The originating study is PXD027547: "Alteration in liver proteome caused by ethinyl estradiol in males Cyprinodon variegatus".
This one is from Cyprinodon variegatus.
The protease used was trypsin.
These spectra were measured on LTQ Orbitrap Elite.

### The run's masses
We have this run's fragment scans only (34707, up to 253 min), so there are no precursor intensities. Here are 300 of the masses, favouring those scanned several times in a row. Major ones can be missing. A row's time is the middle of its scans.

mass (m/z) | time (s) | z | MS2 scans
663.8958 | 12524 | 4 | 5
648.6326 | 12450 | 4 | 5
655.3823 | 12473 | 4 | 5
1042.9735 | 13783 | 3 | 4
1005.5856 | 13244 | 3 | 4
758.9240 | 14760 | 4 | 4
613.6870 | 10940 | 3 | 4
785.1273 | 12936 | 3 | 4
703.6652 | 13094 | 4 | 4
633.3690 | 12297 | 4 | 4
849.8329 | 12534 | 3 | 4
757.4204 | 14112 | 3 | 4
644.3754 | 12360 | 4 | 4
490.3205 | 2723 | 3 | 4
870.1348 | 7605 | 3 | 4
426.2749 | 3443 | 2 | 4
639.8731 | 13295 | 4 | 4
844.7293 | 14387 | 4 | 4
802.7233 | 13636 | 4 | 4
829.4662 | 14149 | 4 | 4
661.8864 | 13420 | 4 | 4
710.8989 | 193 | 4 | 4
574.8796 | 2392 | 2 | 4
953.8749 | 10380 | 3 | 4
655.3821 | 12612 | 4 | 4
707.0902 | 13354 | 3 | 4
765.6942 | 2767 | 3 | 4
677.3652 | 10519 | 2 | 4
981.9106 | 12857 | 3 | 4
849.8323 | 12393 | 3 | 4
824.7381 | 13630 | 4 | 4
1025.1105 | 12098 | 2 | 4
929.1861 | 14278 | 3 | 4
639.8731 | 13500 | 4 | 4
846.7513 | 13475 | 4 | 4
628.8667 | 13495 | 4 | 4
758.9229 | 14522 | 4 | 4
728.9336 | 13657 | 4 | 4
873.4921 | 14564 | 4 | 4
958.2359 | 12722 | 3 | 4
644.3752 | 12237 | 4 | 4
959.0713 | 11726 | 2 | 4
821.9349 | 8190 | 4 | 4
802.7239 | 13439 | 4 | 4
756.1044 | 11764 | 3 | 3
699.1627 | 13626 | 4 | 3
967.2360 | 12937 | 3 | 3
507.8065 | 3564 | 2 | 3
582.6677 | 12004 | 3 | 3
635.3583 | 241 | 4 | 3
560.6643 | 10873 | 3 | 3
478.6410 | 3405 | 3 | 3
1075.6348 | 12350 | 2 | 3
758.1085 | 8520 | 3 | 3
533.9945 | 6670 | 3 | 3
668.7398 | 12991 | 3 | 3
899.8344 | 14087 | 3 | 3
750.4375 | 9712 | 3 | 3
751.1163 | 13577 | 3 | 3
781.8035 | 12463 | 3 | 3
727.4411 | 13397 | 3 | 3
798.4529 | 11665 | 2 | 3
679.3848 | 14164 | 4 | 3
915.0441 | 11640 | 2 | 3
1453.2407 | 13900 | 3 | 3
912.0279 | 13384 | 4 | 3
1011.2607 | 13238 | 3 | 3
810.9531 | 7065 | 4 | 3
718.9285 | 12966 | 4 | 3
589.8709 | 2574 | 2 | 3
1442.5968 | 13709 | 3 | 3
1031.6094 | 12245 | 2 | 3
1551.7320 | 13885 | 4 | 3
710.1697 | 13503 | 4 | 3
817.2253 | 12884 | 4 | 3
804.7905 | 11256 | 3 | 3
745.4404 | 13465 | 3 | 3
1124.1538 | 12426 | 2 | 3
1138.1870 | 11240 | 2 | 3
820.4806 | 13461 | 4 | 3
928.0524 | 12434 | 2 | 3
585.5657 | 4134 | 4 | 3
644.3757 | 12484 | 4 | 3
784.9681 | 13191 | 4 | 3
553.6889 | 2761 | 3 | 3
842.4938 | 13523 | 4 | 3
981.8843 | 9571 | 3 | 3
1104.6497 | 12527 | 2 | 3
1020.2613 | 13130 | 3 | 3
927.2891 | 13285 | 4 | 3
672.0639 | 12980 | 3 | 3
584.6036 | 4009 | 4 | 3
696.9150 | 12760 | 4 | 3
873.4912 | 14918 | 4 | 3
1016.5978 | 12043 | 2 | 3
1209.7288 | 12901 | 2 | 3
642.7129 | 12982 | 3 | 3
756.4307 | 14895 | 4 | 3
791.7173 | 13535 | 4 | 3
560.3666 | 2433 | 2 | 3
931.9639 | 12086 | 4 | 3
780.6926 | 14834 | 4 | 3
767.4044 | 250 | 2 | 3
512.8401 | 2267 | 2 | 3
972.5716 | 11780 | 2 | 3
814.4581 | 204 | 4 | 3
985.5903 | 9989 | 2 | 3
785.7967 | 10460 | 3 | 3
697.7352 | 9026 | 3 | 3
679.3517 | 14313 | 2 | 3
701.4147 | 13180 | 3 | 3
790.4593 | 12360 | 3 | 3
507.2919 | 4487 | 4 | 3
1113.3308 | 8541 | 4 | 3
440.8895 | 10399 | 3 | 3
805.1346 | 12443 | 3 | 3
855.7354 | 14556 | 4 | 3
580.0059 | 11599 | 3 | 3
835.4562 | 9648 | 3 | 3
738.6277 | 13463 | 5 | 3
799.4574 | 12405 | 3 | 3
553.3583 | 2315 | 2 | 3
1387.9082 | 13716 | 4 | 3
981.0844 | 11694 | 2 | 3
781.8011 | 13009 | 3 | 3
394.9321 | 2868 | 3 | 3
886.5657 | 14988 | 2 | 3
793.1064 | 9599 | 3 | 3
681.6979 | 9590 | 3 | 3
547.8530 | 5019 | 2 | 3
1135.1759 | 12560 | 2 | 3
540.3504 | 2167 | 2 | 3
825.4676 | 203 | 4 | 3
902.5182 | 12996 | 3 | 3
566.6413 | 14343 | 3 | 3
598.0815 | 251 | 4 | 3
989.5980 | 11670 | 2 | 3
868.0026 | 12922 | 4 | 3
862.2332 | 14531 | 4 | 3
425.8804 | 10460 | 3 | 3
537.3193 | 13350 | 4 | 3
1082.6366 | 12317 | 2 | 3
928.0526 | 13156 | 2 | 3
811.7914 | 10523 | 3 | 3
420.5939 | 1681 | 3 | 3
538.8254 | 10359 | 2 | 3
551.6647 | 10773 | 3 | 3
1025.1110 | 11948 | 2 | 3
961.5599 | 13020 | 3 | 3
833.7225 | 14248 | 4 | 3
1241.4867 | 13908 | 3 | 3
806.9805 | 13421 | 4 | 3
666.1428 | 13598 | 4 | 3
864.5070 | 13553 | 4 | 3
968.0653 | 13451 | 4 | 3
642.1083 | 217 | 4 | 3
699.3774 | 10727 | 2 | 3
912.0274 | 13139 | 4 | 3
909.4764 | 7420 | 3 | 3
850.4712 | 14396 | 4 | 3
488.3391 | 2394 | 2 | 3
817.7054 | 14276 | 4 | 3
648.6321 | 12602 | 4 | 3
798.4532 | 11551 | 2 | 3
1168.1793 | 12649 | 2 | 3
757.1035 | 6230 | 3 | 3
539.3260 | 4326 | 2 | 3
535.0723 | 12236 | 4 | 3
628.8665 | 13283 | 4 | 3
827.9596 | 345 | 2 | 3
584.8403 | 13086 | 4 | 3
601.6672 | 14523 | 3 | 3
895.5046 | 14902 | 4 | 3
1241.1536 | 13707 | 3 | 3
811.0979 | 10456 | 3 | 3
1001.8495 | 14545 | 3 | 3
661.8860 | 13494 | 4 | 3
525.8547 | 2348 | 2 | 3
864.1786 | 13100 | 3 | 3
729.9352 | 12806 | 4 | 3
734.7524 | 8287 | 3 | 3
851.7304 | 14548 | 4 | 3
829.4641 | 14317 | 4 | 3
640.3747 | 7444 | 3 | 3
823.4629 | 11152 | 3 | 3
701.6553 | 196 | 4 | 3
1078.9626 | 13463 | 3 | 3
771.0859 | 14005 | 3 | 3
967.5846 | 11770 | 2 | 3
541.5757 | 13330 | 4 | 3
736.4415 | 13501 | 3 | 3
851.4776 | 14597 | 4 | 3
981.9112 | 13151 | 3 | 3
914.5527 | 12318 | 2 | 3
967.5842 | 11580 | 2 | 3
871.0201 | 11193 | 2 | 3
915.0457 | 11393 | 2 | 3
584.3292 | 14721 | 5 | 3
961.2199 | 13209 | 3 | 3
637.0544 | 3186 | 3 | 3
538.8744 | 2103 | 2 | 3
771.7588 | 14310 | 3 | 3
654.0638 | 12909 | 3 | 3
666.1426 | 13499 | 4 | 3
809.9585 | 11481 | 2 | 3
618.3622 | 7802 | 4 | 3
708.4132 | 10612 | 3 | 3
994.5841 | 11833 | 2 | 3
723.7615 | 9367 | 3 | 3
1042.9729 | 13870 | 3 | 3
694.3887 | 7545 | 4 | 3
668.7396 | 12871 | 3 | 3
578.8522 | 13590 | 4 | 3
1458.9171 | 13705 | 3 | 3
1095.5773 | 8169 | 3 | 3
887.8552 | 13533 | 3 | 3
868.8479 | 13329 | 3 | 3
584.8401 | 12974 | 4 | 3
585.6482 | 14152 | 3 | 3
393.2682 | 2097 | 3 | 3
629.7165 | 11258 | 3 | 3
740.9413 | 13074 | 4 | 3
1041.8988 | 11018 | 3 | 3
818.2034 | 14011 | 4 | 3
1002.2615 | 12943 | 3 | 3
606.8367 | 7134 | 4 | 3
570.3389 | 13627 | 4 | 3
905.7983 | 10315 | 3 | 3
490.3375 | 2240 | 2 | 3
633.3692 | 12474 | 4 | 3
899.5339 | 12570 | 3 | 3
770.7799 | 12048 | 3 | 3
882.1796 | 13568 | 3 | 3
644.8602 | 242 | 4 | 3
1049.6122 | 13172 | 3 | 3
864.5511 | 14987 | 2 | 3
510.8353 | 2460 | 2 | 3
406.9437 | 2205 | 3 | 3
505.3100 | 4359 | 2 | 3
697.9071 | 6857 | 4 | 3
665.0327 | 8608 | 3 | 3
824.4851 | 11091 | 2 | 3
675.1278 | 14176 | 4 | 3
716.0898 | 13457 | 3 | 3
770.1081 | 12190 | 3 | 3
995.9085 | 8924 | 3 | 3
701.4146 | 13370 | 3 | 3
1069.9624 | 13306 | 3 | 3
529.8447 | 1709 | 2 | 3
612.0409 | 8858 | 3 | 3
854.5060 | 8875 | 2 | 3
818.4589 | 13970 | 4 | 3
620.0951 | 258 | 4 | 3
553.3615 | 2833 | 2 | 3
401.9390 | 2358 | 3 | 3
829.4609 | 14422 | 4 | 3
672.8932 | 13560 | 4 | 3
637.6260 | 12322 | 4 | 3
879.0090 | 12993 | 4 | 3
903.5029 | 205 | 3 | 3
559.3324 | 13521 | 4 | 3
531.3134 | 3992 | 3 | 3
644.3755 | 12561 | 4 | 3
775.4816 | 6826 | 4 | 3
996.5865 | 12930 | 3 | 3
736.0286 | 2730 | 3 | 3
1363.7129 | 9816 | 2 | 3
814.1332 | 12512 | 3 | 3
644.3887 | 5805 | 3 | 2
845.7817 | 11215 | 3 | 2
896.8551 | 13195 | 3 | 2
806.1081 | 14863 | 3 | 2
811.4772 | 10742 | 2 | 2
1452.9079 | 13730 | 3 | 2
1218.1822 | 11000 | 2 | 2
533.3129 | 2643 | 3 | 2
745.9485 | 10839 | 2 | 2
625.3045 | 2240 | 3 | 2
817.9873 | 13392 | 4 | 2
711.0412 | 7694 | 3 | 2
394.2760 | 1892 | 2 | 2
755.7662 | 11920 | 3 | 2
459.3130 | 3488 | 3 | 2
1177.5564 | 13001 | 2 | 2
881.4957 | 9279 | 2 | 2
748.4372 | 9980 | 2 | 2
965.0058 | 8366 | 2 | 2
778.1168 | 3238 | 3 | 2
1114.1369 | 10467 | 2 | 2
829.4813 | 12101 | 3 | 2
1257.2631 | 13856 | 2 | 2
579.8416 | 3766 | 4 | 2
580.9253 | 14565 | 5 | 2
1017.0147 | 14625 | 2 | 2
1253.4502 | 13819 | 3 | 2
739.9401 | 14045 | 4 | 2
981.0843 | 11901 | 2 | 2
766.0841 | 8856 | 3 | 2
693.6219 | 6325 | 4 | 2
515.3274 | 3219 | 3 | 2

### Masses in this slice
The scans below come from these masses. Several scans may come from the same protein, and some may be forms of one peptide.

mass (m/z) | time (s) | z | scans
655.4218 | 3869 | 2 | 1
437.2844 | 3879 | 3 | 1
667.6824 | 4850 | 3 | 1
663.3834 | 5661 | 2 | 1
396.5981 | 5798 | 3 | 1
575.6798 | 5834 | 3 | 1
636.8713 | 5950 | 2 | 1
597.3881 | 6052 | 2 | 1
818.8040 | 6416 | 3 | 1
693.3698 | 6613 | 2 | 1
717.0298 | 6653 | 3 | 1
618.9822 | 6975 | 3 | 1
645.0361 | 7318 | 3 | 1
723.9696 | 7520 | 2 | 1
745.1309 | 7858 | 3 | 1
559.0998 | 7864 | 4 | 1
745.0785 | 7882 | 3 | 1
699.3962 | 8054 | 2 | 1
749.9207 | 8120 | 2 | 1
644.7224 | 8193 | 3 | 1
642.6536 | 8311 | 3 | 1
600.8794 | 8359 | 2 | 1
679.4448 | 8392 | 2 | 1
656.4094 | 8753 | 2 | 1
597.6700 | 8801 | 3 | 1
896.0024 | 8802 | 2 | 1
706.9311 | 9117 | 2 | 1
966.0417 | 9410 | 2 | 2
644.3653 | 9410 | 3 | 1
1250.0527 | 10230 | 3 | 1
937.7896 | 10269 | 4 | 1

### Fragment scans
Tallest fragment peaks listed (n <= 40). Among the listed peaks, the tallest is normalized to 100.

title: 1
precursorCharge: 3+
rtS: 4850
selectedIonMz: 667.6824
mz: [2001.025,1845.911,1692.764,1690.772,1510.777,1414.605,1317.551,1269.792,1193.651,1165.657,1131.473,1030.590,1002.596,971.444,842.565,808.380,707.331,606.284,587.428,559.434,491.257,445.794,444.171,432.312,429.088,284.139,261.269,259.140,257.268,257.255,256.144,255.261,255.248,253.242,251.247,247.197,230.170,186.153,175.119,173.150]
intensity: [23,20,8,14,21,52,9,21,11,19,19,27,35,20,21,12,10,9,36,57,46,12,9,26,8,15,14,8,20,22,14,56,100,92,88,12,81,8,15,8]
Peak annotations: 175.119 [y1], 491.257 [y4], 606.284 [y5], 707.331 [y6], 808.380 [y7], 971.444 [y8], 1131.473 [y9], 1317.551 [y10], 1414.605 [y11], 587.428 [b1], 1030.590 [b4], 1193.651 [b5], 1510.777 [b8], 259.140 [y2-NH3], 559.434 [a1], 842.565 [a3], 1002.596 [a4], 1165.657 [a5], 2001.025 [parent], 444.171 [internal PWC[+57.0215]], 230.170 [whole tag]
ID: [+229.1629]-K[+229.1629]PWC[+57.0215]YTTDSQTR, 99%
Source protein: Plasminogen (A0A3Q2D697)

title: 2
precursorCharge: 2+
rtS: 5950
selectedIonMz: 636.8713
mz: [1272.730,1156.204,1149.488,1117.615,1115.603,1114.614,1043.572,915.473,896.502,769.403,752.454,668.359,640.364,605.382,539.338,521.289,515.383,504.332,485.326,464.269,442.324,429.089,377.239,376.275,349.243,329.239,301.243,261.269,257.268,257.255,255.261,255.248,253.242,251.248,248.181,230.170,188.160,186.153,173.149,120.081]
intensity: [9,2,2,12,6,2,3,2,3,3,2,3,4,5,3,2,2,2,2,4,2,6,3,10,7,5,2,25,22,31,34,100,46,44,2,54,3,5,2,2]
Peak annotations: 376.275 [y1], 504.332 [y2], 605.382 [y3], 752.454 [y4], 896.502 [y6], 377.239 [b1], 464.269 [b2], 521.289 [b3], 668.359 [b4], 769.403 [b5], 349.243 [a1], 640.364 [a4], 1272.730 [parent], 120.081 [immonium F], 230.170 [whole tag]
ID: [+229.1629]-FSGFTQK[+229.1629], 90%
Source protein: Cytochrome c oxidase subunit 7A2 like (A0A3Q2CH06)

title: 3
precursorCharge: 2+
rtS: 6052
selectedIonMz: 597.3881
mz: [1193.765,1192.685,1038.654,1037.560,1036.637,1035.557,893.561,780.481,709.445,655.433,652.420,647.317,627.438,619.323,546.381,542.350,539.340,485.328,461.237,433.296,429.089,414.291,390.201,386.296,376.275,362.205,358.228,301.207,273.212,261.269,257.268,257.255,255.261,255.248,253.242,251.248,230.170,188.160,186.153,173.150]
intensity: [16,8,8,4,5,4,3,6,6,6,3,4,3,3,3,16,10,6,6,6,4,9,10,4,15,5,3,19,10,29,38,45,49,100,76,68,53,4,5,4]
Peak annotations: 376.275 [y1], 539.340 [y2], 652.420 [y3], 709.445 [y4], 780.481 [y5], 893.561 [y6], 301.207 [b1], 414.291 [b2], 485.328 [b3], 542.350 [b4], 655.433 [b5], 273.212 [a1], 386.296 [a2], 627.438 [a5], 1193.765 [parent], 230.170 [whole tag]
ID: [+229.1629]-ALAGIYK[+229.1629], 99%
Source protein: Uncharacterized protein (A0A3Q2DEI6)

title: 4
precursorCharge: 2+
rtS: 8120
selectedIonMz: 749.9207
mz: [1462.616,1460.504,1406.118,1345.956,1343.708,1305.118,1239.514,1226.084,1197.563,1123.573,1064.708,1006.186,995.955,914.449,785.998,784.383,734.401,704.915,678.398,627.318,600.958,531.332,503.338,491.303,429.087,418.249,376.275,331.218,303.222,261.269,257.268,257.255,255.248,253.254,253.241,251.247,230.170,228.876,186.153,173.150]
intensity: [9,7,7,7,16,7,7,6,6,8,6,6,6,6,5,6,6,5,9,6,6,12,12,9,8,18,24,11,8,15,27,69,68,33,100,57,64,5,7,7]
Peak annotations: 376.275 [y1], 491.303 [y2], 734.401 [y4], 331.218 [b1], 418.249 [b2], 531.332 [b3], 678.398 [b4], 1123.573 [b8], 303.222 [a1], 503.338 [a3], 230.170 [whole tag]
ID: [+229.1629]-TSLFSGWDK[+229.1629], 99%
Source protein: Methanethiol oxidase (A0A3Q2CXJ8)

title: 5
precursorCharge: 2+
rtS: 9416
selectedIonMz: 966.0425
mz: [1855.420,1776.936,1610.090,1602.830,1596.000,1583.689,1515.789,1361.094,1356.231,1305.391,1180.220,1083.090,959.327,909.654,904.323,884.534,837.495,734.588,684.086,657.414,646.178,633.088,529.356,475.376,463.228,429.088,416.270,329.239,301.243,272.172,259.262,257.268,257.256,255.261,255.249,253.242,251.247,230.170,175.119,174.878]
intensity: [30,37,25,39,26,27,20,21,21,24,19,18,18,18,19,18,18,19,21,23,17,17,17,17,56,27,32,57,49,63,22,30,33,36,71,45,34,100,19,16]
Peak annotations: 175.119 [y1], 463.228 [y4], 1515.789 [y14], 1602.830 [y15], 329.239 [b1], 416.270 [b2], 529.356 [b3], 657.414 [b4], 884.534 [b6], 301.243 [a1], 230.170 [whole tag]
ID: [+229.1629]-VSLQNLGLSLVDNSSR, 90%
Source protein: Vacuolar protein sorting 13 homolog C (A0A3Q2C888)

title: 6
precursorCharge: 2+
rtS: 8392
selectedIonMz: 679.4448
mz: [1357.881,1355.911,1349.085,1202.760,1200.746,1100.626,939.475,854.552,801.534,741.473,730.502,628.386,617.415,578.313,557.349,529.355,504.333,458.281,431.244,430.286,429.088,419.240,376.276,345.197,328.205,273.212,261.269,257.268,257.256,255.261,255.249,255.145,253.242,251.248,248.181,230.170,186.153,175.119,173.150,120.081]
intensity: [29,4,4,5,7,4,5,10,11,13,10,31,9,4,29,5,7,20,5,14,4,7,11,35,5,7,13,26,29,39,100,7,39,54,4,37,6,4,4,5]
Peak annotations: 376.276 [y1], 504.333 [y2], 617.415 [y3], 730.502 [y4], 801.534 [y5], 345.197 [b1], 458.281 [b2], 557.349 [b3], 628.386 [b4], 741.473 [b5], 854.552 [b6], 430.286 [a2], 529.355 [a3], 1357.881 [parent], 230.170 [whole tag]
ID: [+229.1629]-DLVAILQK[+229.1629], 99%
Source protein: Vacuolar protein sorting 13 homolog C (A0A3Q2C888)

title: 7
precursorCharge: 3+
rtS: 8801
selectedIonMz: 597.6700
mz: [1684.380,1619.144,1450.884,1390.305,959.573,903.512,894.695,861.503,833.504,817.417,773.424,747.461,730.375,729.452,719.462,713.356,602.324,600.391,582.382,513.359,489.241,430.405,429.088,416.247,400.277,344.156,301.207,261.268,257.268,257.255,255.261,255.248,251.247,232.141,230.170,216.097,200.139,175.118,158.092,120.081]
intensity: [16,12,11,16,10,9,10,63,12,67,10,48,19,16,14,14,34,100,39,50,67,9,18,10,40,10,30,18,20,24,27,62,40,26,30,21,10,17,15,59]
Peak annotations: 175.118 [y1], 232.141 [y2], 489.241 [y5], 602.324 [y6], 817.417 [y8], 301.207 [b1], 400.277 [b2], 513.359 [b3], 600.391 [b4], 747.461 [b5], 861.503 [b6], 158.092 [y1-NH3], 344.156 [y3-NH3], 713.356 [y7-NH3], 582.382 [b4-H2O], 729.452 [b5-H2O], 719.462 [a5], 833.504 [a6], 216.097 [internal SQ], 120.081 [immonium F], 230.170 [whole tag]
ID: [+229.1629]-AVLSFNISQLGAEGR, 99%
Source protein: Vacuolar protein sorting 13 homolog C (A0A3Q2C888)

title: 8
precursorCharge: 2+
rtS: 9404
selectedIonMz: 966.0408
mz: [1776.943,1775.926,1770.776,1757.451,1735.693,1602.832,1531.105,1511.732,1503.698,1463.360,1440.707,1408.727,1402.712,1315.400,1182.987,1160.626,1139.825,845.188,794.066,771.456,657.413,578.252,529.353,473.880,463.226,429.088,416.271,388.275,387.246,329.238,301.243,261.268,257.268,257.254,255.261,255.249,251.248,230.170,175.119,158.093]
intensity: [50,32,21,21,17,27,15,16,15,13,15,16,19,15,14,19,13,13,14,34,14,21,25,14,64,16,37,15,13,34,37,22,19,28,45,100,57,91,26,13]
The same precursor as scan 5 and at about the same time. Recurring here: scan 5's b1, b2, b3, b4, y1, y4 and y15.
Peak annotations: 175.119 [y1], 463.226 [y4], 578.252 [y5], 1160.626 [y11], 1602.832 [y15], 329.238 [b1], 416.271 [b2], 529.353 [b3], 657.413 [b4], 771.456 [b5], 158.093 [y1-NH3], 301.243 [a1], 388.275 [a2], 230.170 [whole tag]
ID: [+229.1629]-VSLQNLGLSLVDNSSR, 99%
Source protein: Vacuolar protein sorting 13 homolog C (A0A3Q2C888)

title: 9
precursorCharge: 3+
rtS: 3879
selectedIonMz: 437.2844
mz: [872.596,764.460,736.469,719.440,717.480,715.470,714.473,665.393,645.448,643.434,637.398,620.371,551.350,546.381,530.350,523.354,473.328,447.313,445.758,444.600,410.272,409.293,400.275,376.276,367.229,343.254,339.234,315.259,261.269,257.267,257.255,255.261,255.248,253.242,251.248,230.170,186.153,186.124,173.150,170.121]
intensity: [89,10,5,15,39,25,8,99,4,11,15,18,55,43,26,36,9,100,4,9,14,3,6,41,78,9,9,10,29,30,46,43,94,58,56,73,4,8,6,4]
Peak annotations: 376.276 [y1], 447.313 [y2], 546.381 [y3], 645.448 [y4], 367.229 [b1], 551.350 [b3], 665.393 [b4], 764.460 [b5], 339.234 [a1], 410.272 [a2], 523.354 [a3], 637.398 [a4], 736.469 [a5], 230.170 [whole tag]
ID: [+229.1629]-HALNVVAK[+229.1629], 99%
Source protein: Hydroxyacid-oxoacid transhydrogenase, mitochondrial (A0A3Q2EES6)

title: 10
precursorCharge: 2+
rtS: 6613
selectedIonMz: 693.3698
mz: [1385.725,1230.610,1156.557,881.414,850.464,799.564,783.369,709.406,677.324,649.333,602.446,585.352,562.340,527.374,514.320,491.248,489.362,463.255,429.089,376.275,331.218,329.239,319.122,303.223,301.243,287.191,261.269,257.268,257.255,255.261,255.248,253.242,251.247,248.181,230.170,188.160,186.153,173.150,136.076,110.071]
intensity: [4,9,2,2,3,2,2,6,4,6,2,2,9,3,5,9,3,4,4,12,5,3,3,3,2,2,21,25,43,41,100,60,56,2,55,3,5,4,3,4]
Peak annotations: 376.275 [y1], 562.340 [y3], 709.406 [y4], 331.218 [b1], 491.248 [b2], 677.324 [b3], 881.414 [b5], 303.223 [a1], 463.255 [a2], 649.333 [a3], 1385.725 [parent], 230.170 [whole tag]
ID: [+229.1629]-TC[+57.0215]WFGEK[+229.1629], 90%
Source protein: glutathione transferase (A0A3Q2D4A8)

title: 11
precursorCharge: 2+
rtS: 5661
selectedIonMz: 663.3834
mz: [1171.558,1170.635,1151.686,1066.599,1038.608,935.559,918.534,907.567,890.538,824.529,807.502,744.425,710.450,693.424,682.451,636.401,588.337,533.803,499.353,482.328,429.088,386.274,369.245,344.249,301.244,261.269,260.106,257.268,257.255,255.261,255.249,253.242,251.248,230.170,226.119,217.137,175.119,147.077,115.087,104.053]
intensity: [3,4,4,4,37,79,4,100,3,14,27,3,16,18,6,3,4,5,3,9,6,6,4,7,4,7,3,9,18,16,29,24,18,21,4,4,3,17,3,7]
Peak annotations: 147.077 [y1], 386.274 [b1], 499.353 [b2], 710.450 [b5], 807.502 [b6], 935.559 [b7], 1066.599 [b8], 533.803 [b8²⁺], 482.328 [b2-NH3], 636.401 [b4-NH3], 693.424 [b5-NH3], 918.534 [b7-NH3], 682.451 [a5], 907.567 [a7], 1038.608 [a8], 104.053 [immonium M], 230.170 [whole tag]
ID: [+229.1629]-RIPGGPQMLQ, 99%
Source protein: Methanethiol oxidase (A0A3Q2CXJ8)

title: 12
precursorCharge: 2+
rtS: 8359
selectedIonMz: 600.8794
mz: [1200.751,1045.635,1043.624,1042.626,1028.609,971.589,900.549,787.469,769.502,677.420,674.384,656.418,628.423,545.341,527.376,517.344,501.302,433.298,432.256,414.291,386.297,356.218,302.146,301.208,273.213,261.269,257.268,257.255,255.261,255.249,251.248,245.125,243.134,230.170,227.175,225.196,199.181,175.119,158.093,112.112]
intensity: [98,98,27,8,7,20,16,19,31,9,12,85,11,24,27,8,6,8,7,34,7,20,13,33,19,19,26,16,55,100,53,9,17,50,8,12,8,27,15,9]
Peak annotations: 175.119 [y1], 432.256 [y4], 545.341 [y5], 674.384 [y6], 787.469 [y7], 900.549 [y8], 301.208 [b1], 414.291 [b2], 527.376 [b3], 656.418 [b4], 769.502 [b5], 158.093 [y1-NH3], 245.125 [y2-NH3], 302.146 [y3-NH3], 273.213 [a1], 386.297 [a2], 628.423 [a4], 1200.751 [parent], 356.218 [internal IIE], 230.170 [whole tag]
ID: [+229.1629]-AIIELLGSR, 99%
Source protein: Annexin (A0A3Q2DJ31)

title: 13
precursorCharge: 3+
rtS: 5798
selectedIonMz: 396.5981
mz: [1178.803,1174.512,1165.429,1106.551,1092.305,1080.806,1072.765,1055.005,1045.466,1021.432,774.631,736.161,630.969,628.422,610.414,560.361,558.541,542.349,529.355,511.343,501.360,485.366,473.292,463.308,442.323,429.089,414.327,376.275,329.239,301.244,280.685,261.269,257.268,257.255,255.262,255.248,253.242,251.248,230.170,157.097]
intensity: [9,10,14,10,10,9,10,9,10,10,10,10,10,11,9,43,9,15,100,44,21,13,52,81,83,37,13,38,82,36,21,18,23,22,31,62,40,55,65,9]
Peak annotations: 376.275 [y1], 463.308 [y2], 560.361 [y3], 280.685 [y3²⁺], 329.239 [b1], 442.323 [b2], 529.355 [b3], 628.422 [b4], 542.349 [y3-H2O], 511.343 [b3-H2O], 610.414 [b4-H2O], 301.244 [a1], 414.327 [a2], 501.360 [a3], 230.170 [whole tag]
ID: [+229.1629]-VISVPSK[+229.1629], 99%
Source protein: Methanethiol oxidase (A0A3Q2CXJ8)

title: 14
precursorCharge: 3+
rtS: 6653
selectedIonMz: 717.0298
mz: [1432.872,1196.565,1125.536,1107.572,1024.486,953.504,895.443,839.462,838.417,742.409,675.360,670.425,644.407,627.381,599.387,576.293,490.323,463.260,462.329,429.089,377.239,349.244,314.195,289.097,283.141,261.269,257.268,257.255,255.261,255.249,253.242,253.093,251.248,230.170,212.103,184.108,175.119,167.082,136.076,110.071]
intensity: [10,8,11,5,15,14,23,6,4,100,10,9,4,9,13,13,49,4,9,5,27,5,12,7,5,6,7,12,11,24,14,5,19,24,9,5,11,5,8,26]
Peak annotations: 175.119 [y1], 576.293 [y5], 675.360 [y6], 838.417 [y7], 895.443 [y8], 1024.486 [y9], 1125.536 [y10], 1196.565 [y11], 377.239 [b1], 490.323 [b2], 627.381 [b3], 314.195 [b3²⁺], 742.409 [b4], 839.462 [b5], 953.504 [b6], 1107.572 [b8-H2O], 349.244 [a1], 462.329 [a2], 599.387 [a3], 184.108 [internal PN-CO], 212.103 [internal PN], 253.093 [internal HD], 283.141 [internal PNA], 289.097 [internal GC[+57.0215]A], 110.071 [immonium H], 136.076 [immonium Y], 230.170 [whole tag]
ID: [+229.1629]-FLHDPNATEGYVGC[+57.0215]ALR, 99%
Source protein: Methanethiol oxidase (A0A3Q2CXJ8)

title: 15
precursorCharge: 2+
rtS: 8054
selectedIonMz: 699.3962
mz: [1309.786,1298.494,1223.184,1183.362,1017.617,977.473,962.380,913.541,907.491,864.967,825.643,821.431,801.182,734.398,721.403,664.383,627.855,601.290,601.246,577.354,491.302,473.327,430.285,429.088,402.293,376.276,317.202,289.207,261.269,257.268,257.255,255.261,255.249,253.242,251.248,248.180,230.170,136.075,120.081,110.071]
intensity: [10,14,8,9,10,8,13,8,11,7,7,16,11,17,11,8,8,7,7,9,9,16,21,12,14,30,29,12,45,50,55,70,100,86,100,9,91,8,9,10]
Compared with scan 4, this peptide measures about 101.05 Da lighter. Shared peaks include scan 4's y1, y2 and y4. Shifted by that mass: scan 4's b2 to 317.202 (b1 here), b3 to 430.285 (b2 here), b4 to 577.354 (b3 here).
Peak annotations: 376.276 [y1], 491.302 [y2], 734.398 [y4], 821.431 [y5], 317.202 [b1], 430.285 [b2], 577.354 [b3], 664.383 [b4], 721.403 [b5], 907.491 [b6], 289.207 [a1], 402.293 [a2], 120.081 [immonium F], 230.170 [whole tag]
ID: [+229.1629]-SLFSGWDK[+229.1629], 99%
Source protein: Methanethiol oxidase (A0A3Q2CXJ8)

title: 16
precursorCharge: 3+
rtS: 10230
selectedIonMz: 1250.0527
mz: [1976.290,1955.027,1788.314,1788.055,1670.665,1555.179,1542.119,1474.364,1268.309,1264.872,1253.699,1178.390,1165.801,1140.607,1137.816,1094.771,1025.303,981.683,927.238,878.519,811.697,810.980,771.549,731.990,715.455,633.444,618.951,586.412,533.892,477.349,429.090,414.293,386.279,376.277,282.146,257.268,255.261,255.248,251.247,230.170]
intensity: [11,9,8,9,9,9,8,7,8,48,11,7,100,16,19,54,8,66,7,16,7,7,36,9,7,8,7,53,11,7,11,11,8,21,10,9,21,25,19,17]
Peak annotations: 376.277 [y1], 586.412 [y3], 715.455 [y4], 878.519 [y5], 1140.607 [y7], 1253.699 [y8], 414.293 [b2], 771.549 [b3], 386.279 [b3²⁺], 981.683 [b5], 1094.771 [b6], 1165.801 [b7], 1264.872 [b8], 731.990 [b10²⁺], 1137.816 [a7], 230.170 [whole tag]
ID: [+229.1629]-ALK[+229.1629]PLIAVPTTAGTGSETTGVAIFDYEPLK[+229.1629], 90%
Source protein: Hydroxyacid-oxoacid transhydrogenase, mitochondrial (A0A3Q2EES6)

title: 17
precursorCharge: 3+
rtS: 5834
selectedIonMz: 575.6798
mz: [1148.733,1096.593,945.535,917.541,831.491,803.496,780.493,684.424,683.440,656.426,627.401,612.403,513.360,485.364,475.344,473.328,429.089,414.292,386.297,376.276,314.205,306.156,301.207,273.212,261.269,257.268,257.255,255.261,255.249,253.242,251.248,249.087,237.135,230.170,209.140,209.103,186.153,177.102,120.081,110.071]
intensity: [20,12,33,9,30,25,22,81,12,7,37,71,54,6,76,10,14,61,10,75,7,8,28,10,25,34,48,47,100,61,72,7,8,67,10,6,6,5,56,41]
Peak annotations: 376.276 [y1], 475.344 [y2], 612.403 [y3], 683.440 [y4], 780.493 [y5], 301.207 [b1], 414.292 [b2], 513.360 [b3], 627.401 [b4], 684.424 [b5], 831.491 [b6], 945.535 [b7], 1096.593 [b9-NH3], 273.212 [a1], 386.297 [a2], 485.364 [a3], 656.426 [a5], 803.496 [a6], 917.541 [a7], 209.103 [internal AH], 209.140 [internal HV-CO], 237.135 [internal HV], 306.156 [internal PAH], 110.071 [immonium H], 120.081 [immonium F], 230.170 [whole tag]
ID: [+229.1629]-ALVNGFNPAHVK[+229.1629], 99%
Source protein: Methanethiol oxidase (A0A3Q2CXJ8)

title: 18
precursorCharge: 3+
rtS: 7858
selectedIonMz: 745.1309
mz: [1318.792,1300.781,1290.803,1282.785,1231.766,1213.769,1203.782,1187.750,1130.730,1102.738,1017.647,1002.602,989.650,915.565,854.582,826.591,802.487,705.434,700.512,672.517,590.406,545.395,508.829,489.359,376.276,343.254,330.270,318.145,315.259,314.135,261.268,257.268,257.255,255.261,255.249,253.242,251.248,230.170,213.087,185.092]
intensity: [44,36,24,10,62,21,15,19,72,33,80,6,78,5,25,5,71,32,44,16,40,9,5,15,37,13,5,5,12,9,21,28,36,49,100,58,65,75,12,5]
Peak annotations: 376.276 [y1], 489.359 [y2], 590.406 [y3], 705.434 [y4], 802.487 [y5], 915.565 [y6], 1002.602 [y7], 343.254 [b1], 700.512 [b2], 854.582 [b4], 1017.647 [b5], 1130.730 [b6], 1231.766 [b7], 1213.769 [b7-H2O], 315.259 [a1], 672.517 [a2], 826.591 [a4], 989.650 [a5], 1102.738 [a6], 1203.782 [a7], 185.092 [internal PD-CO], 213.087 [internal PD], 314.135 [internal PDT], 318.145 [internal PGY], 230.170 [whole tag]
ID: [+229.1629]-IK[+229.1629]PGYLTSLPDTLK[+229.1629], 99%
Source protein: glutathione transferase (A0A3Q2D4A8)

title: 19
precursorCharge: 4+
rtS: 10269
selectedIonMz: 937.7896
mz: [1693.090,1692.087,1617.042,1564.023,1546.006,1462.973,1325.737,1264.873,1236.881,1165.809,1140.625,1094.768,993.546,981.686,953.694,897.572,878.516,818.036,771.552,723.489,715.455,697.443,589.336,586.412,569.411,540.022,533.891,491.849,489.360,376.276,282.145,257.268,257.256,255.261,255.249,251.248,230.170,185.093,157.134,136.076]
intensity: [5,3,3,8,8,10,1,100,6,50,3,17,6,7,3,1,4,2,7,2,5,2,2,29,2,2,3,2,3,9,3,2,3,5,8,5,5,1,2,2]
Same neutral mass as scan 16, at another charge. The peaks in common include that scan's b6, b7, b8, y1, y3, y4, y5 and y7.
Peak annotations: 376.276 [y1], 489.360 [y2], 586.412 [y3], 715.455 [y4], 878.516 [y5], 993.546 [y6], 1140.625 [y7], 771.552 [b3], 981.686 [b5], 1094.768 [b6], 1165.809 [b7], 1264.873 [b8], 1462.973 [b10], 1564.023 [b11], 818.036 [b12²⁺], 1692.087 [b13], 697.443 [y4-H2O], 1546.006 [b11-H2O], 1617.042 [b12-H2O], 953.694 [a5], 1236.881 [a8], 136.076 [immonium Y], 230.170 [whole tag], 1693.090 [b13 M+1]
ID: [+229.1629]-ALK[+229.1629]PLIAVPTTAGTGSETTGVAIFDYEPLK[+229.1629], 99%
Source protein: Hydroxyacid-oxoacid transhydrogenase, mitochondrial (A0A3Q2EES6)

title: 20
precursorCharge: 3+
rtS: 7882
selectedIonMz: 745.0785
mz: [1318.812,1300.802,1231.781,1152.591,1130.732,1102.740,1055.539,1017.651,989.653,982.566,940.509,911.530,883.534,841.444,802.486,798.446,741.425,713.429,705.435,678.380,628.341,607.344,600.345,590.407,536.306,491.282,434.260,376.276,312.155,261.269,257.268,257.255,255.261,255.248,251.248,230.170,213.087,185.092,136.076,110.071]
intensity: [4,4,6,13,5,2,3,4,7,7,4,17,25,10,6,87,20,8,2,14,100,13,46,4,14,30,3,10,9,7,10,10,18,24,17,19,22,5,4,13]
Peak annotations: 376.276 [y1], 536.306 [y2], 607.344 [y3], 678.380 [y4], 841.444 [y5], 940.509 [y6], 1055.539 [y7], 1152.591 [y8], 434.260 [b2], 491.282 [b3], 628.341 [b4], 741.425 [b5], 798.446 [b6], 911.530 [b7], 982.566 [b8], 600.345 [a4], 713.429 [a5], 883.534 [a7], 185.092 [internal PD-CO], 213.087 [internal PD], 312.155 [internal VPD], 110.071 [immonium H], 136.076 [immonium Y], 230.170 [whole tag]
ID: [+229.1629]-GFGHIGIAVPDVYAAC[+57.0215]K[+229.1629], 99%
Source protein: Lactoylglutathione lyase (A0A3Q2CG04)
Probable co-eluting peptide: [+229.1629]-IK[+229.1629]PGYLTSLPDTLK[+229.1629] [z=3] - 590.407 [y3], 705.435 [y4], 802.486 [y5], 1017.651 [b5], 1130.732 [b6], 1231.781 [b7], 1318.812 [b8]

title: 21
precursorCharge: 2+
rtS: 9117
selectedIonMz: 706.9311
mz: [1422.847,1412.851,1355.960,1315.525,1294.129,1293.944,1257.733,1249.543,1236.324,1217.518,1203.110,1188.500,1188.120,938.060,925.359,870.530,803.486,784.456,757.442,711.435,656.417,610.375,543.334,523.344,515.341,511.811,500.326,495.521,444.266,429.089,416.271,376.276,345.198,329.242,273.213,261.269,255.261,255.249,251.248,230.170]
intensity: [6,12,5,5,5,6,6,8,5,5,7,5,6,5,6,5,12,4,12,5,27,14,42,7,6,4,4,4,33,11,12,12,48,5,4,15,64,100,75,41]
Peak annotations: 376.276 [y1], 523.344 [y2], 610.375 [y3], 757.442 [y4], 870.530 [y5], 345.198 [b1], 444.266 [b2], 543.334 [b3], 656.417 [b4], 803.486 [b5], 416.271 [a2], 515.341 [a3], 1412.851 [parent], 230.170 [whole tag]
ID: [+229.1629]-DVVLFSFK[+229.1629], 99%
Source protein: Vacuolar protein sorting 13 homolog C (A0A3Q2C888)

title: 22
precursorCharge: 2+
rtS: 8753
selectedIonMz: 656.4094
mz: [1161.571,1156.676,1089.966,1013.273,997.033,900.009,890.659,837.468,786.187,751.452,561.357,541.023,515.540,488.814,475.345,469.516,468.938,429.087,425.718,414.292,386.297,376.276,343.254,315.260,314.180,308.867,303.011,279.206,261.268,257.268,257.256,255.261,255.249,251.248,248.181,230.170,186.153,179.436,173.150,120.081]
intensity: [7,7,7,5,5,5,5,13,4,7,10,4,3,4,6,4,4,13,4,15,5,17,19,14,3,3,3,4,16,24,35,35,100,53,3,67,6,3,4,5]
Peak annotations: 376.276 [y1], 475.345 [y2], 751.452 [y4], 343.254 [b1], 414.292 [b2], 561.357 [b3], 837.468 [b5], 315.260 [a1], 386.297 [a2], 120.081 [immonium F], 230.170 [whole tag]
ID: [+229.1629]-LAFFEVK[+229.1629], 70%
Source protein: Vacuolar protein sorting 13 homolog C (A0A3Q2C888), if the peptide is right

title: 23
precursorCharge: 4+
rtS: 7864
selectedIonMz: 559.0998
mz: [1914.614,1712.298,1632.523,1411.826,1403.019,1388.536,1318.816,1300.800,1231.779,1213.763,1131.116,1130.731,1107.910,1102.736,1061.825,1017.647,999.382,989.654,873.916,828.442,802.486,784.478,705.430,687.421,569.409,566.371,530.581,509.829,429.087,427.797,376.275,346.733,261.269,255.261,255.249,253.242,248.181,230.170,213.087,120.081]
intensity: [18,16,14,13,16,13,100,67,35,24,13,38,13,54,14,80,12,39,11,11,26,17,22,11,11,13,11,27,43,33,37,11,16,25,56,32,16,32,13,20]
Same neutral mass as scan 18, in a different charge state and at about the same time. Shared peaks include that scan's b5, b6, b7, y1, y4 and y5.
Peak annotations: 376.275 [y1], 705.430 [y4], 802.486 [y5], 427.797 [b4²⁺], 1017.647 [b5], 1130.731 [b6], 1231.779 [b7], 1318.816 [b8], 687.421 [y4-H2O], 784.478 [y5-H2O], 1213.763 [b7-H2O], 1300.800 [b8-H2O], 989.654 [a5], 1102.736 [a6], 213.087 [internal PD], 230.170 [whole tag]
ID: [+229.1629]-IK[+229.1629]PGYLTSLPDTLK[+229.1629], 99%
Source protein: glutathione transferase (A0A3Q2D4A8)

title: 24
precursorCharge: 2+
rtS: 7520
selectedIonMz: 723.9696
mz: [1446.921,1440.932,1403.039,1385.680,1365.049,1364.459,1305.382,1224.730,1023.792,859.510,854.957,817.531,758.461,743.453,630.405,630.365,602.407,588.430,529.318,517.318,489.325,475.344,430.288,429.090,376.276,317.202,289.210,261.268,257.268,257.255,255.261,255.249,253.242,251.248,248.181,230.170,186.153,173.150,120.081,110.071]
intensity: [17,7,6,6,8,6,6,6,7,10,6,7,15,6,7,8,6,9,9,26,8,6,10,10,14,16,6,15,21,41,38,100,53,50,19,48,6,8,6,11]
Peak annotations: 376.276 [y1], 475.344 [y2], 588.430 [y3], 817.531 [y5], 317.202 [b1], 430.288 [b2], 517.318 [b3], 630.405 [b4], 758.461 [b5], 859.510 [b6], 289.210 [a1], 489.325 [a3], 602.407 [a4], 1446.921 [parent], 230.170 [whole tag]
ID: [+229.1629]-SLSIQTLVK[+229.1629], 99%
Source protein: Ecm29 proteasome adaptor and scaffold (A0A3Q2G802)

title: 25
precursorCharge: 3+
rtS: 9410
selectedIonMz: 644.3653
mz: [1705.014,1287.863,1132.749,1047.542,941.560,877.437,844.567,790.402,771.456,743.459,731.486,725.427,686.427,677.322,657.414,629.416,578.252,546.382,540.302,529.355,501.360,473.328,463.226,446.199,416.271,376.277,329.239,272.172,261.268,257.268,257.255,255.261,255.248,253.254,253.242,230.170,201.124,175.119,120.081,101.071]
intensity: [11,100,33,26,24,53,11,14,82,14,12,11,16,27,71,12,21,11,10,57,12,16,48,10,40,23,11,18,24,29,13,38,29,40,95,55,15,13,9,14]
The same neutral mass as scan 5, at another charge and at about the same time. The peaks in common include that scan's b1, b2, b3, b4, y1 and y4.
Peak annotations: 175.119 [y1], 463.226 [y4], 578.252 [y5], 677.322 [y6], 790.402 [y7], 877.437 [y8], 1047.542 [y10], 329.239 [b1], 416.271 [b2], 529.355 [b3], 657.414 [b4], 771.456 [b5], 941.560 [b7], 446.199 [y4-NH3], 501.360 [a3], 629.416 [a4], 743.459 [a5], 201.124 [internal SL], 101.071 [immonium Q], 230.170 [whole tag]
ID: [+229.1629]-VSLQNLGLSLVDNSSR, 99%
Source protein: Vacuolar protein sorting 13 homolog C (A0A3Q2C888)

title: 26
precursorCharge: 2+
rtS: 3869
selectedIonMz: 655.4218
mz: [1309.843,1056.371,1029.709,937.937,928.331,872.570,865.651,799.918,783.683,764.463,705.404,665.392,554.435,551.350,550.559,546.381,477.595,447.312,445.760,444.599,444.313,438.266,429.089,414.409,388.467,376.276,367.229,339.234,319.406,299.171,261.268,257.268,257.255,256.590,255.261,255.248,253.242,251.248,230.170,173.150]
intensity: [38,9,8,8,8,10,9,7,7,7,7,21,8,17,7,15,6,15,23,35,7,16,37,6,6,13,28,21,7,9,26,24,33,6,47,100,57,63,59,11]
Same neutral mass as scan 9, in a different charge state and at about the same time. Shared peaks include that scan's b1, b3, b4, b5, y1, y2 and y3.
Peak annotations: 376.276 [y1], 447.312 [y2], 546.381 [y3], 872.570 [y6], 367.229 [b1], 438.266 [b2], 551.350 [b3], 665.392 [b4], 764.463 [b5], 339.234 [a1], 1309.843 [parent], 230.170 [whole tag]
ID: [+229.1629]-HALNVVAK[+229.1629], 99%
Source protein: Hydroxyacid-oxoacid transhydrogenase, mitochondrial (A0A3Q2EES6)

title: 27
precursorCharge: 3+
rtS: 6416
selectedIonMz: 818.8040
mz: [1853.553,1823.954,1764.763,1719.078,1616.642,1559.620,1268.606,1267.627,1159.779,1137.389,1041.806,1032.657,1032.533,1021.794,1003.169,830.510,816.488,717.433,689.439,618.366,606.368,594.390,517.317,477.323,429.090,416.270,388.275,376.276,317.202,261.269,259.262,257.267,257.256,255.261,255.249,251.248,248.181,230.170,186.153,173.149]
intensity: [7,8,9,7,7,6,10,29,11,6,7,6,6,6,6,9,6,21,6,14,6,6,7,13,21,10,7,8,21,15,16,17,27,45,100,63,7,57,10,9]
Peak annotations: 376.276 [y1], 477.323 [y2], 606.368 [y3], 1267.627 [y9], 317.202 [b1], 416.270 [b2], 517.317 [b3], 618.366 [b4], 717.433 [b5], 830.510 [b6], 594.390 [b7²⁺], 388.275 [a2], 689.439 [a5], 230.170 [whole tag]
ID: [+229.1629]-SVTTVLK[+229.1629]PC[+57.0215]SVSMETK[+229.1629], 99%
Source protein: Vacuolar protein sorting 13 homolog C (A0A3Q2C888)

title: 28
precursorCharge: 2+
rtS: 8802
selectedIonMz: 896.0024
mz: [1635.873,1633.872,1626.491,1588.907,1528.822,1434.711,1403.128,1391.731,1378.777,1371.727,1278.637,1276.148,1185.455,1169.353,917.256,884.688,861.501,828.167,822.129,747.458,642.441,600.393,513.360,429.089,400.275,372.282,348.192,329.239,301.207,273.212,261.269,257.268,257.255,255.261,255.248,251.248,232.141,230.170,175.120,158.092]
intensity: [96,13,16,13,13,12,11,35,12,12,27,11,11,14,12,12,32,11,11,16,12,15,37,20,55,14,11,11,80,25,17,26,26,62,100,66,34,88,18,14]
Same neutral mass as scan 7, in a different charge state and at about the same time. The peaks in common include that scan's b1, b2, b3, b4, b5, b6, y1 and y2.
Peak annotations: 175.120 [y1], 232.141 [y2], 1278.637 [y12], 1391.731 [y13], 301.207 [b1], 400.275 [b2], 513.360 [b3], 600.393 [b4], 747.458 [b5], 861.501 [b6], 158.092 [y1-NH3], 273.212 [a1], 372.282 [a2], 348.192 [internal LSF], 230.170 [whole tag]
ID: [+229.1629]-AVLSFNISQLGAEGR, 99%
Source protein: Vacuolar protein sorting 13 homolog C (A0A3Q2C888)

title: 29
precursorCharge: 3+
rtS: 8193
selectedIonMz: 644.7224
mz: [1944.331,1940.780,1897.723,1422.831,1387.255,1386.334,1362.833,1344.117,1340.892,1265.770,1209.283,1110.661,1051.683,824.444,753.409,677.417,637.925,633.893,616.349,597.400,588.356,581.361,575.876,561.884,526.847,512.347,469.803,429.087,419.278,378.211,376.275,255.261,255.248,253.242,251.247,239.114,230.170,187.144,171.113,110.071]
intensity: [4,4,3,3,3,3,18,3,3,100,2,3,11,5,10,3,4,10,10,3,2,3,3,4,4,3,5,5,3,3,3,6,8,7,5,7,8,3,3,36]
Peak annotations: nothing assigned
ID: no confident match

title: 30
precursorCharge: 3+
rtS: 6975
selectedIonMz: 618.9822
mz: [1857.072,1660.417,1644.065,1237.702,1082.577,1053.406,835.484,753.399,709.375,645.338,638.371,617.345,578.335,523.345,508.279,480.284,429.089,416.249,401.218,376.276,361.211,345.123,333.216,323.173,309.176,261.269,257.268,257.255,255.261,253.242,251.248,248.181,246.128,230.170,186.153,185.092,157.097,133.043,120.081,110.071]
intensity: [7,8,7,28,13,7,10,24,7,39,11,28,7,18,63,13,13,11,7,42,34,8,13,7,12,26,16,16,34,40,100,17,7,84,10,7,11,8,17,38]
Peak annotations: 376.276 [y1], 523.345 [y2], 638.371 [y3], 753.399 [y4], 361.211 [b1], 508.279 [b2], 645.338 [b3], 323.173 [b3²⁺], 333.216 [a1], 480.284 [a2], 617.345 [a3], 345.123 [internal PSC[+57.0215]], 110.071 [immonium H], 120.081 [immonium F], 133.043 [immonium C(cam)], 230.170 [whole tag]
ID: [+229.1629]-MFHPSC[+57.0215]LDDFK[+229.1629], 99%
Source protein: glutathione transferase (A0A3Q2D4A8)

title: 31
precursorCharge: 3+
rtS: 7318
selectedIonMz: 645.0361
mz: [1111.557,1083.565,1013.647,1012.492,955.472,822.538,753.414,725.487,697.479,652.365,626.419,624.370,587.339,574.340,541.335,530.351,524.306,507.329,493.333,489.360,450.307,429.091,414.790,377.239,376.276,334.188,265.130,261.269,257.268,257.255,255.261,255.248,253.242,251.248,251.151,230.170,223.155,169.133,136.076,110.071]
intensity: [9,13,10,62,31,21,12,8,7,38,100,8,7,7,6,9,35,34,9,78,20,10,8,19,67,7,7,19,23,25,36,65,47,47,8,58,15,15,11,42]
Peak annotations: 376.276 [y1], 489.360 [y2], 626.419 [y3], 725.487 [y4], 822.538 [y5], 377.239 [b1], 524.306 [b2], 652.365 [b3], 753.414 [b4], 955.472 [b6], 1012.492 [b7], 1111.557 [b8], 624.370 [a3], 1083.565 [a8], 223.155 [internal HL-CO], 251.151 [internal HL], 334.188 [internal PVH], 110.071 [immonium H], 230.170 [whole tag]
ID: [+229.1629]-FFQTSDGVPVHLK[+229.1629], 99%
Source protein: Cytochrome c oxidase subunit 7A2 like (A0A3Q2CH06)

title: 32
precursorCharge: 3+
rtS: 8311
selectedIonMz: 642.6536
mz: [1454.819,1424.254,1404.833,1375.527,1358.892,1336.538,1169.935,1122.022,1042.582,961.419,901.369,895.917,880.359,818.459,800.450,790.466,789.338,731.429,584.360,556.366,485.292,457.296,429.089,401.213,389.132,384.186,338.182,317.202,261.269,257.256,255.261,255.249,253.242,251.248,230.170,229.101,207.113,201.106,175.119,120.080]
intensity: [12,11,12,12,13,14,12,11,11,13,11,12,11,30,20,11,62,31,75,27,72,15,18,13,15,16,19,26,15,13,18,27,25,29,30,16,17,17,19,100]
Peak annotations: 175.119 [y1], 401.213 [y3], 789.338 [y6], 961.419 [y8], 317.202 [b1], 485.292 [b3], 584.360 [b4], 731.429 [b5], 818.459 [b6], 384.186 [y3-NH3], 800.450 [b6-H2O], 457.296 [a3], 556.366 [a4], 790.466 [a6], 201.106 [internal PM-CO], 229.101 [internal PM], 389.132 [internal PMC[+57.0215]], 120.080 [immonium F], 230.170 [whole tag]
ID: [+229.1629]-SPAVFSFTAPMC[+57.0215]PER, 99%
Source protein: Hydroxyacid-oxoacid transhydrogenase, mitochondrial (A0A3Q2EES6)

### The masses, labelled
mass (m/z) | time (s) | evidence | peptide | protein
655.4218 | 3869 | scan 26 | [+229.1629]-HALNVVAK[+229.1629] | Hydroxyacid-oxoacid transhydrogenase, mitochondrial (A0A3Q2EES6)
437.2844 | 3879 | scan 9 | [+229.1629]-HALNVVAK[+229.1629] | Hydroxyacid-oxoacid transhydrogenase, mitochondrial (A0A3Q2EES6)
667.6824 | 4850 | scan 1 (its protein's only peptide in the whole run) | [+229.1629]-K[+229.1629]PWC[+57.0215]YTTDSQTR | Plasminogen (A0A3Q2D697) (rests on one peptide)
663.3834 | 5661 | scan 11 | [+229.1629]-RIPGGPQMLQ | Methanethiol oxidase (A0A3Q2CXJ8)
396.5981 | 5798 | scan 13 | [+229.1629]-VISVPSK[+229.1629] | Methanethiol oxidase (A0A3Q2CXJ8)
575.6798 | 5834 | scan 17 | [+229.1629]-ALVNGFNPAHVK[+229.1629] | Methanethiol oxidase (A0A3Q2CXJ8)
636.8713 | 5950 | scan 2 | [+229.1629]-FSGFTQK[+229.1629] | Cytochrome c oxidase subunit 7A2 like (A0A3Q2CH06)
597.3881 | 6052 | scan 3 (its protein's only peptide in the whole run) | [+229.1629]-ALAGIYK[+229.1629] | Uncharacterized protein (A0A3Q2DEI6) (rests on one peptide)
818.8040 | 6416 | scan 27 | [+229.1629]-SVTTVLK[+229.1629]PC[+57.0215]SVSMETK[+229.1629] | Vacuolar protein sorting 13 homolog C (A0A3Q2C888)
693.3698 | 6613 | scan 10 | [+229.1629]-TC[+57.0215]WFGEK[+229.1629] | glutathione transferase (A0A3Q2D4A8)
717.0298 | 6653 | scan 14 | [+229.1629]-FLHDPNATEGYVGC[+57.0215]ALR | Methanethiol oxidase (A0A3Q2CXJ8)
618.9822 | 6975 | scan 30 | [+229.1629]-MFHPSC[+57.0215]LDDFK[+229.1629] | glutathione transferase (A0A3Q2D4A8)
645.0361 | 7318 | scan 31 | [+229.1629]-FFQTSDGVPVHLK[+229.1629] | Cytochrome c oxidase subunit 7A2 like (A0A3Q2CH06)
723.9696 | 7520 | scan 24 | [+229.1629]-SLSIQTLVK[+229.1629] | Ecm29 proteasome adaptor and scaffold (A0A3Q2G802)
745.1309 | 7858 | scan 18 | [+229.1629]-IK[+229.1629]PGYLTSLPDTLK[+229.1629] | glutathione transferase (A0A3Q2D4A8)
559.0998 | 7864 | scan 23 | [+229.1629]-IK[+229.1629]PGYLTSLPDTLK[+229.1629] | glutathione transferase (A0A3Q2D4A8)
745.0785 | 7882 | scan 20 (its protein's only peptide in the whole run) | [+229.1629]-GFGHIGIAVPDVYAAC[+57.0215]K[+229.1629] | Lactoylglutathione lyase (A0A3Q2CG04) (rests on one peptide)
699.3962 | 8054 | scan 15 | [+229.1629]-SLFSGWDK[+229.1629] | Methanethiol oxidase (A0A3Q2CXJ8)
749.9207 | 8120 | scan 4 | [+229.1629]-TSLFSGWDK[+229.1629] | Methanethiol oxidase (A0A3Q2CXJ8)
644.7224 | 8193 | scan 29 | unassigned | -
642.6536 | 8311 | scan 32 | [+229.1629]-SPAVFSFTAPMC[+57.0215]PER | Hydroxyacid-oxoacid transhydrogenase, mitochondrial (A0A3Q2EES6)
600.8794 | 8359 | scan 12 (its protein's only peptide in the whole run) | [+229.1629]-AIIELLGSR | Annexin (A0A3Q2DJ31) (rests on one peptide)
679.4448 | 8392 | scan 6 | [+229.1629]-DLVAILQK[+229.1629] | Vacuolar protein sorting 13 homolog C (A0A3Q2C888)
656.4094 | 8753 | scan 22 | [+229.1629]-LAFFEVK[+229.1629] (uncertain) | Vacuolar protein sorting 13 homolog C (A0A3Q2C888), if the peptide is right
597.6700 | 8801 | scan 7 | [+229.1629]-AVLSFNISQLGAEGR | Vacuolar protein sorting 13 homolog C (A0A3Q2C888)
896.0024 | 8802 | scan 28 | [+229.1629]-AVLSFNISQLGAEGR | Vacuolar protein sorting 13 homolog C (A0A3Q2C888)
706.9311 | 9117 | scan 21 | [+229.1629]-DVVLFSFK[+229.1629] | Vacuolar protein sorting 13 homolog C (A0A3Q2C888)
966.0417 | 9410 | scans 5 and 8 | [+229.1629]-VSLQNLGLSLVDNSSR | Vacuolar protein sorting 13 homolog C (A0A3Q2C888)
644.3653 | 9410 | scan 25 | [+229.1629]-VSLQNLGLSLVDNSSR | Vacuolar protein sorting 13 homolog C (A0A3Q2C888)
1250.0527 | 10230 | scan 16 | [+229.1629]-ALK[+229.1629]PLIAVPTTAGTGSETTGVAIFDYEPLK[+229.1629] | Hydroxyacid-oxoacid transhydrogenase, mitochondrial (A0A3Q2EES6)
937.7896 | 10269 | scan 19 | [+229.1629]-ALK[+229.1629]PLIAVPTTAGTGSETTGVAIFDYEPLK[+229.1629] | Hydroxyacid-oxoacid transhydrogenase, mitochondrial (A0A3Q2EES6)

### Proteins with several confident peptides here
- Scans 2 and 31: 2 peptides of Cytochrome c oxidase subunit 7A2 like (A0A3Q2CH06). These scans cover residues 28-34 and 90-102 of its 191 residues.
- Scans 4, 11, 13, 14, 15 and 17: 6 peptides of Methanethiol oxidase (A0A3Q2CXJ8). These scans cover residues 208-219, 255-271, 290-296, 382-391 and 403-411 of its 472 residues.
- Scans 5, 6, 7, 8, 21, 25, 27 and 28: 5 peptides of Vacuolar protein sorting 13 homolog C (A0A3Q2C888). These scans cover residues 158-172, 1240-1247, 1371-1386, 1942-1949 and 2142-2157 of its 2798 residues. Scan 22 may belong here too.
- Scans 9, 16, 19, 26 and 32: 3 peptides of Hydroxyacid-oxoacid transhydrogenase, mitochondrial (A0A3Q2EES6). These scans cover residues 129-158, 237-244 and 317-331 of its 419 residues.
- Scans 10, 18, 23 and 30: 3 peptides of glutathione transferase (A0A3Q2D4A8). These scans cover residues 44-50, 122-135 and 168-178 of its 219 residues.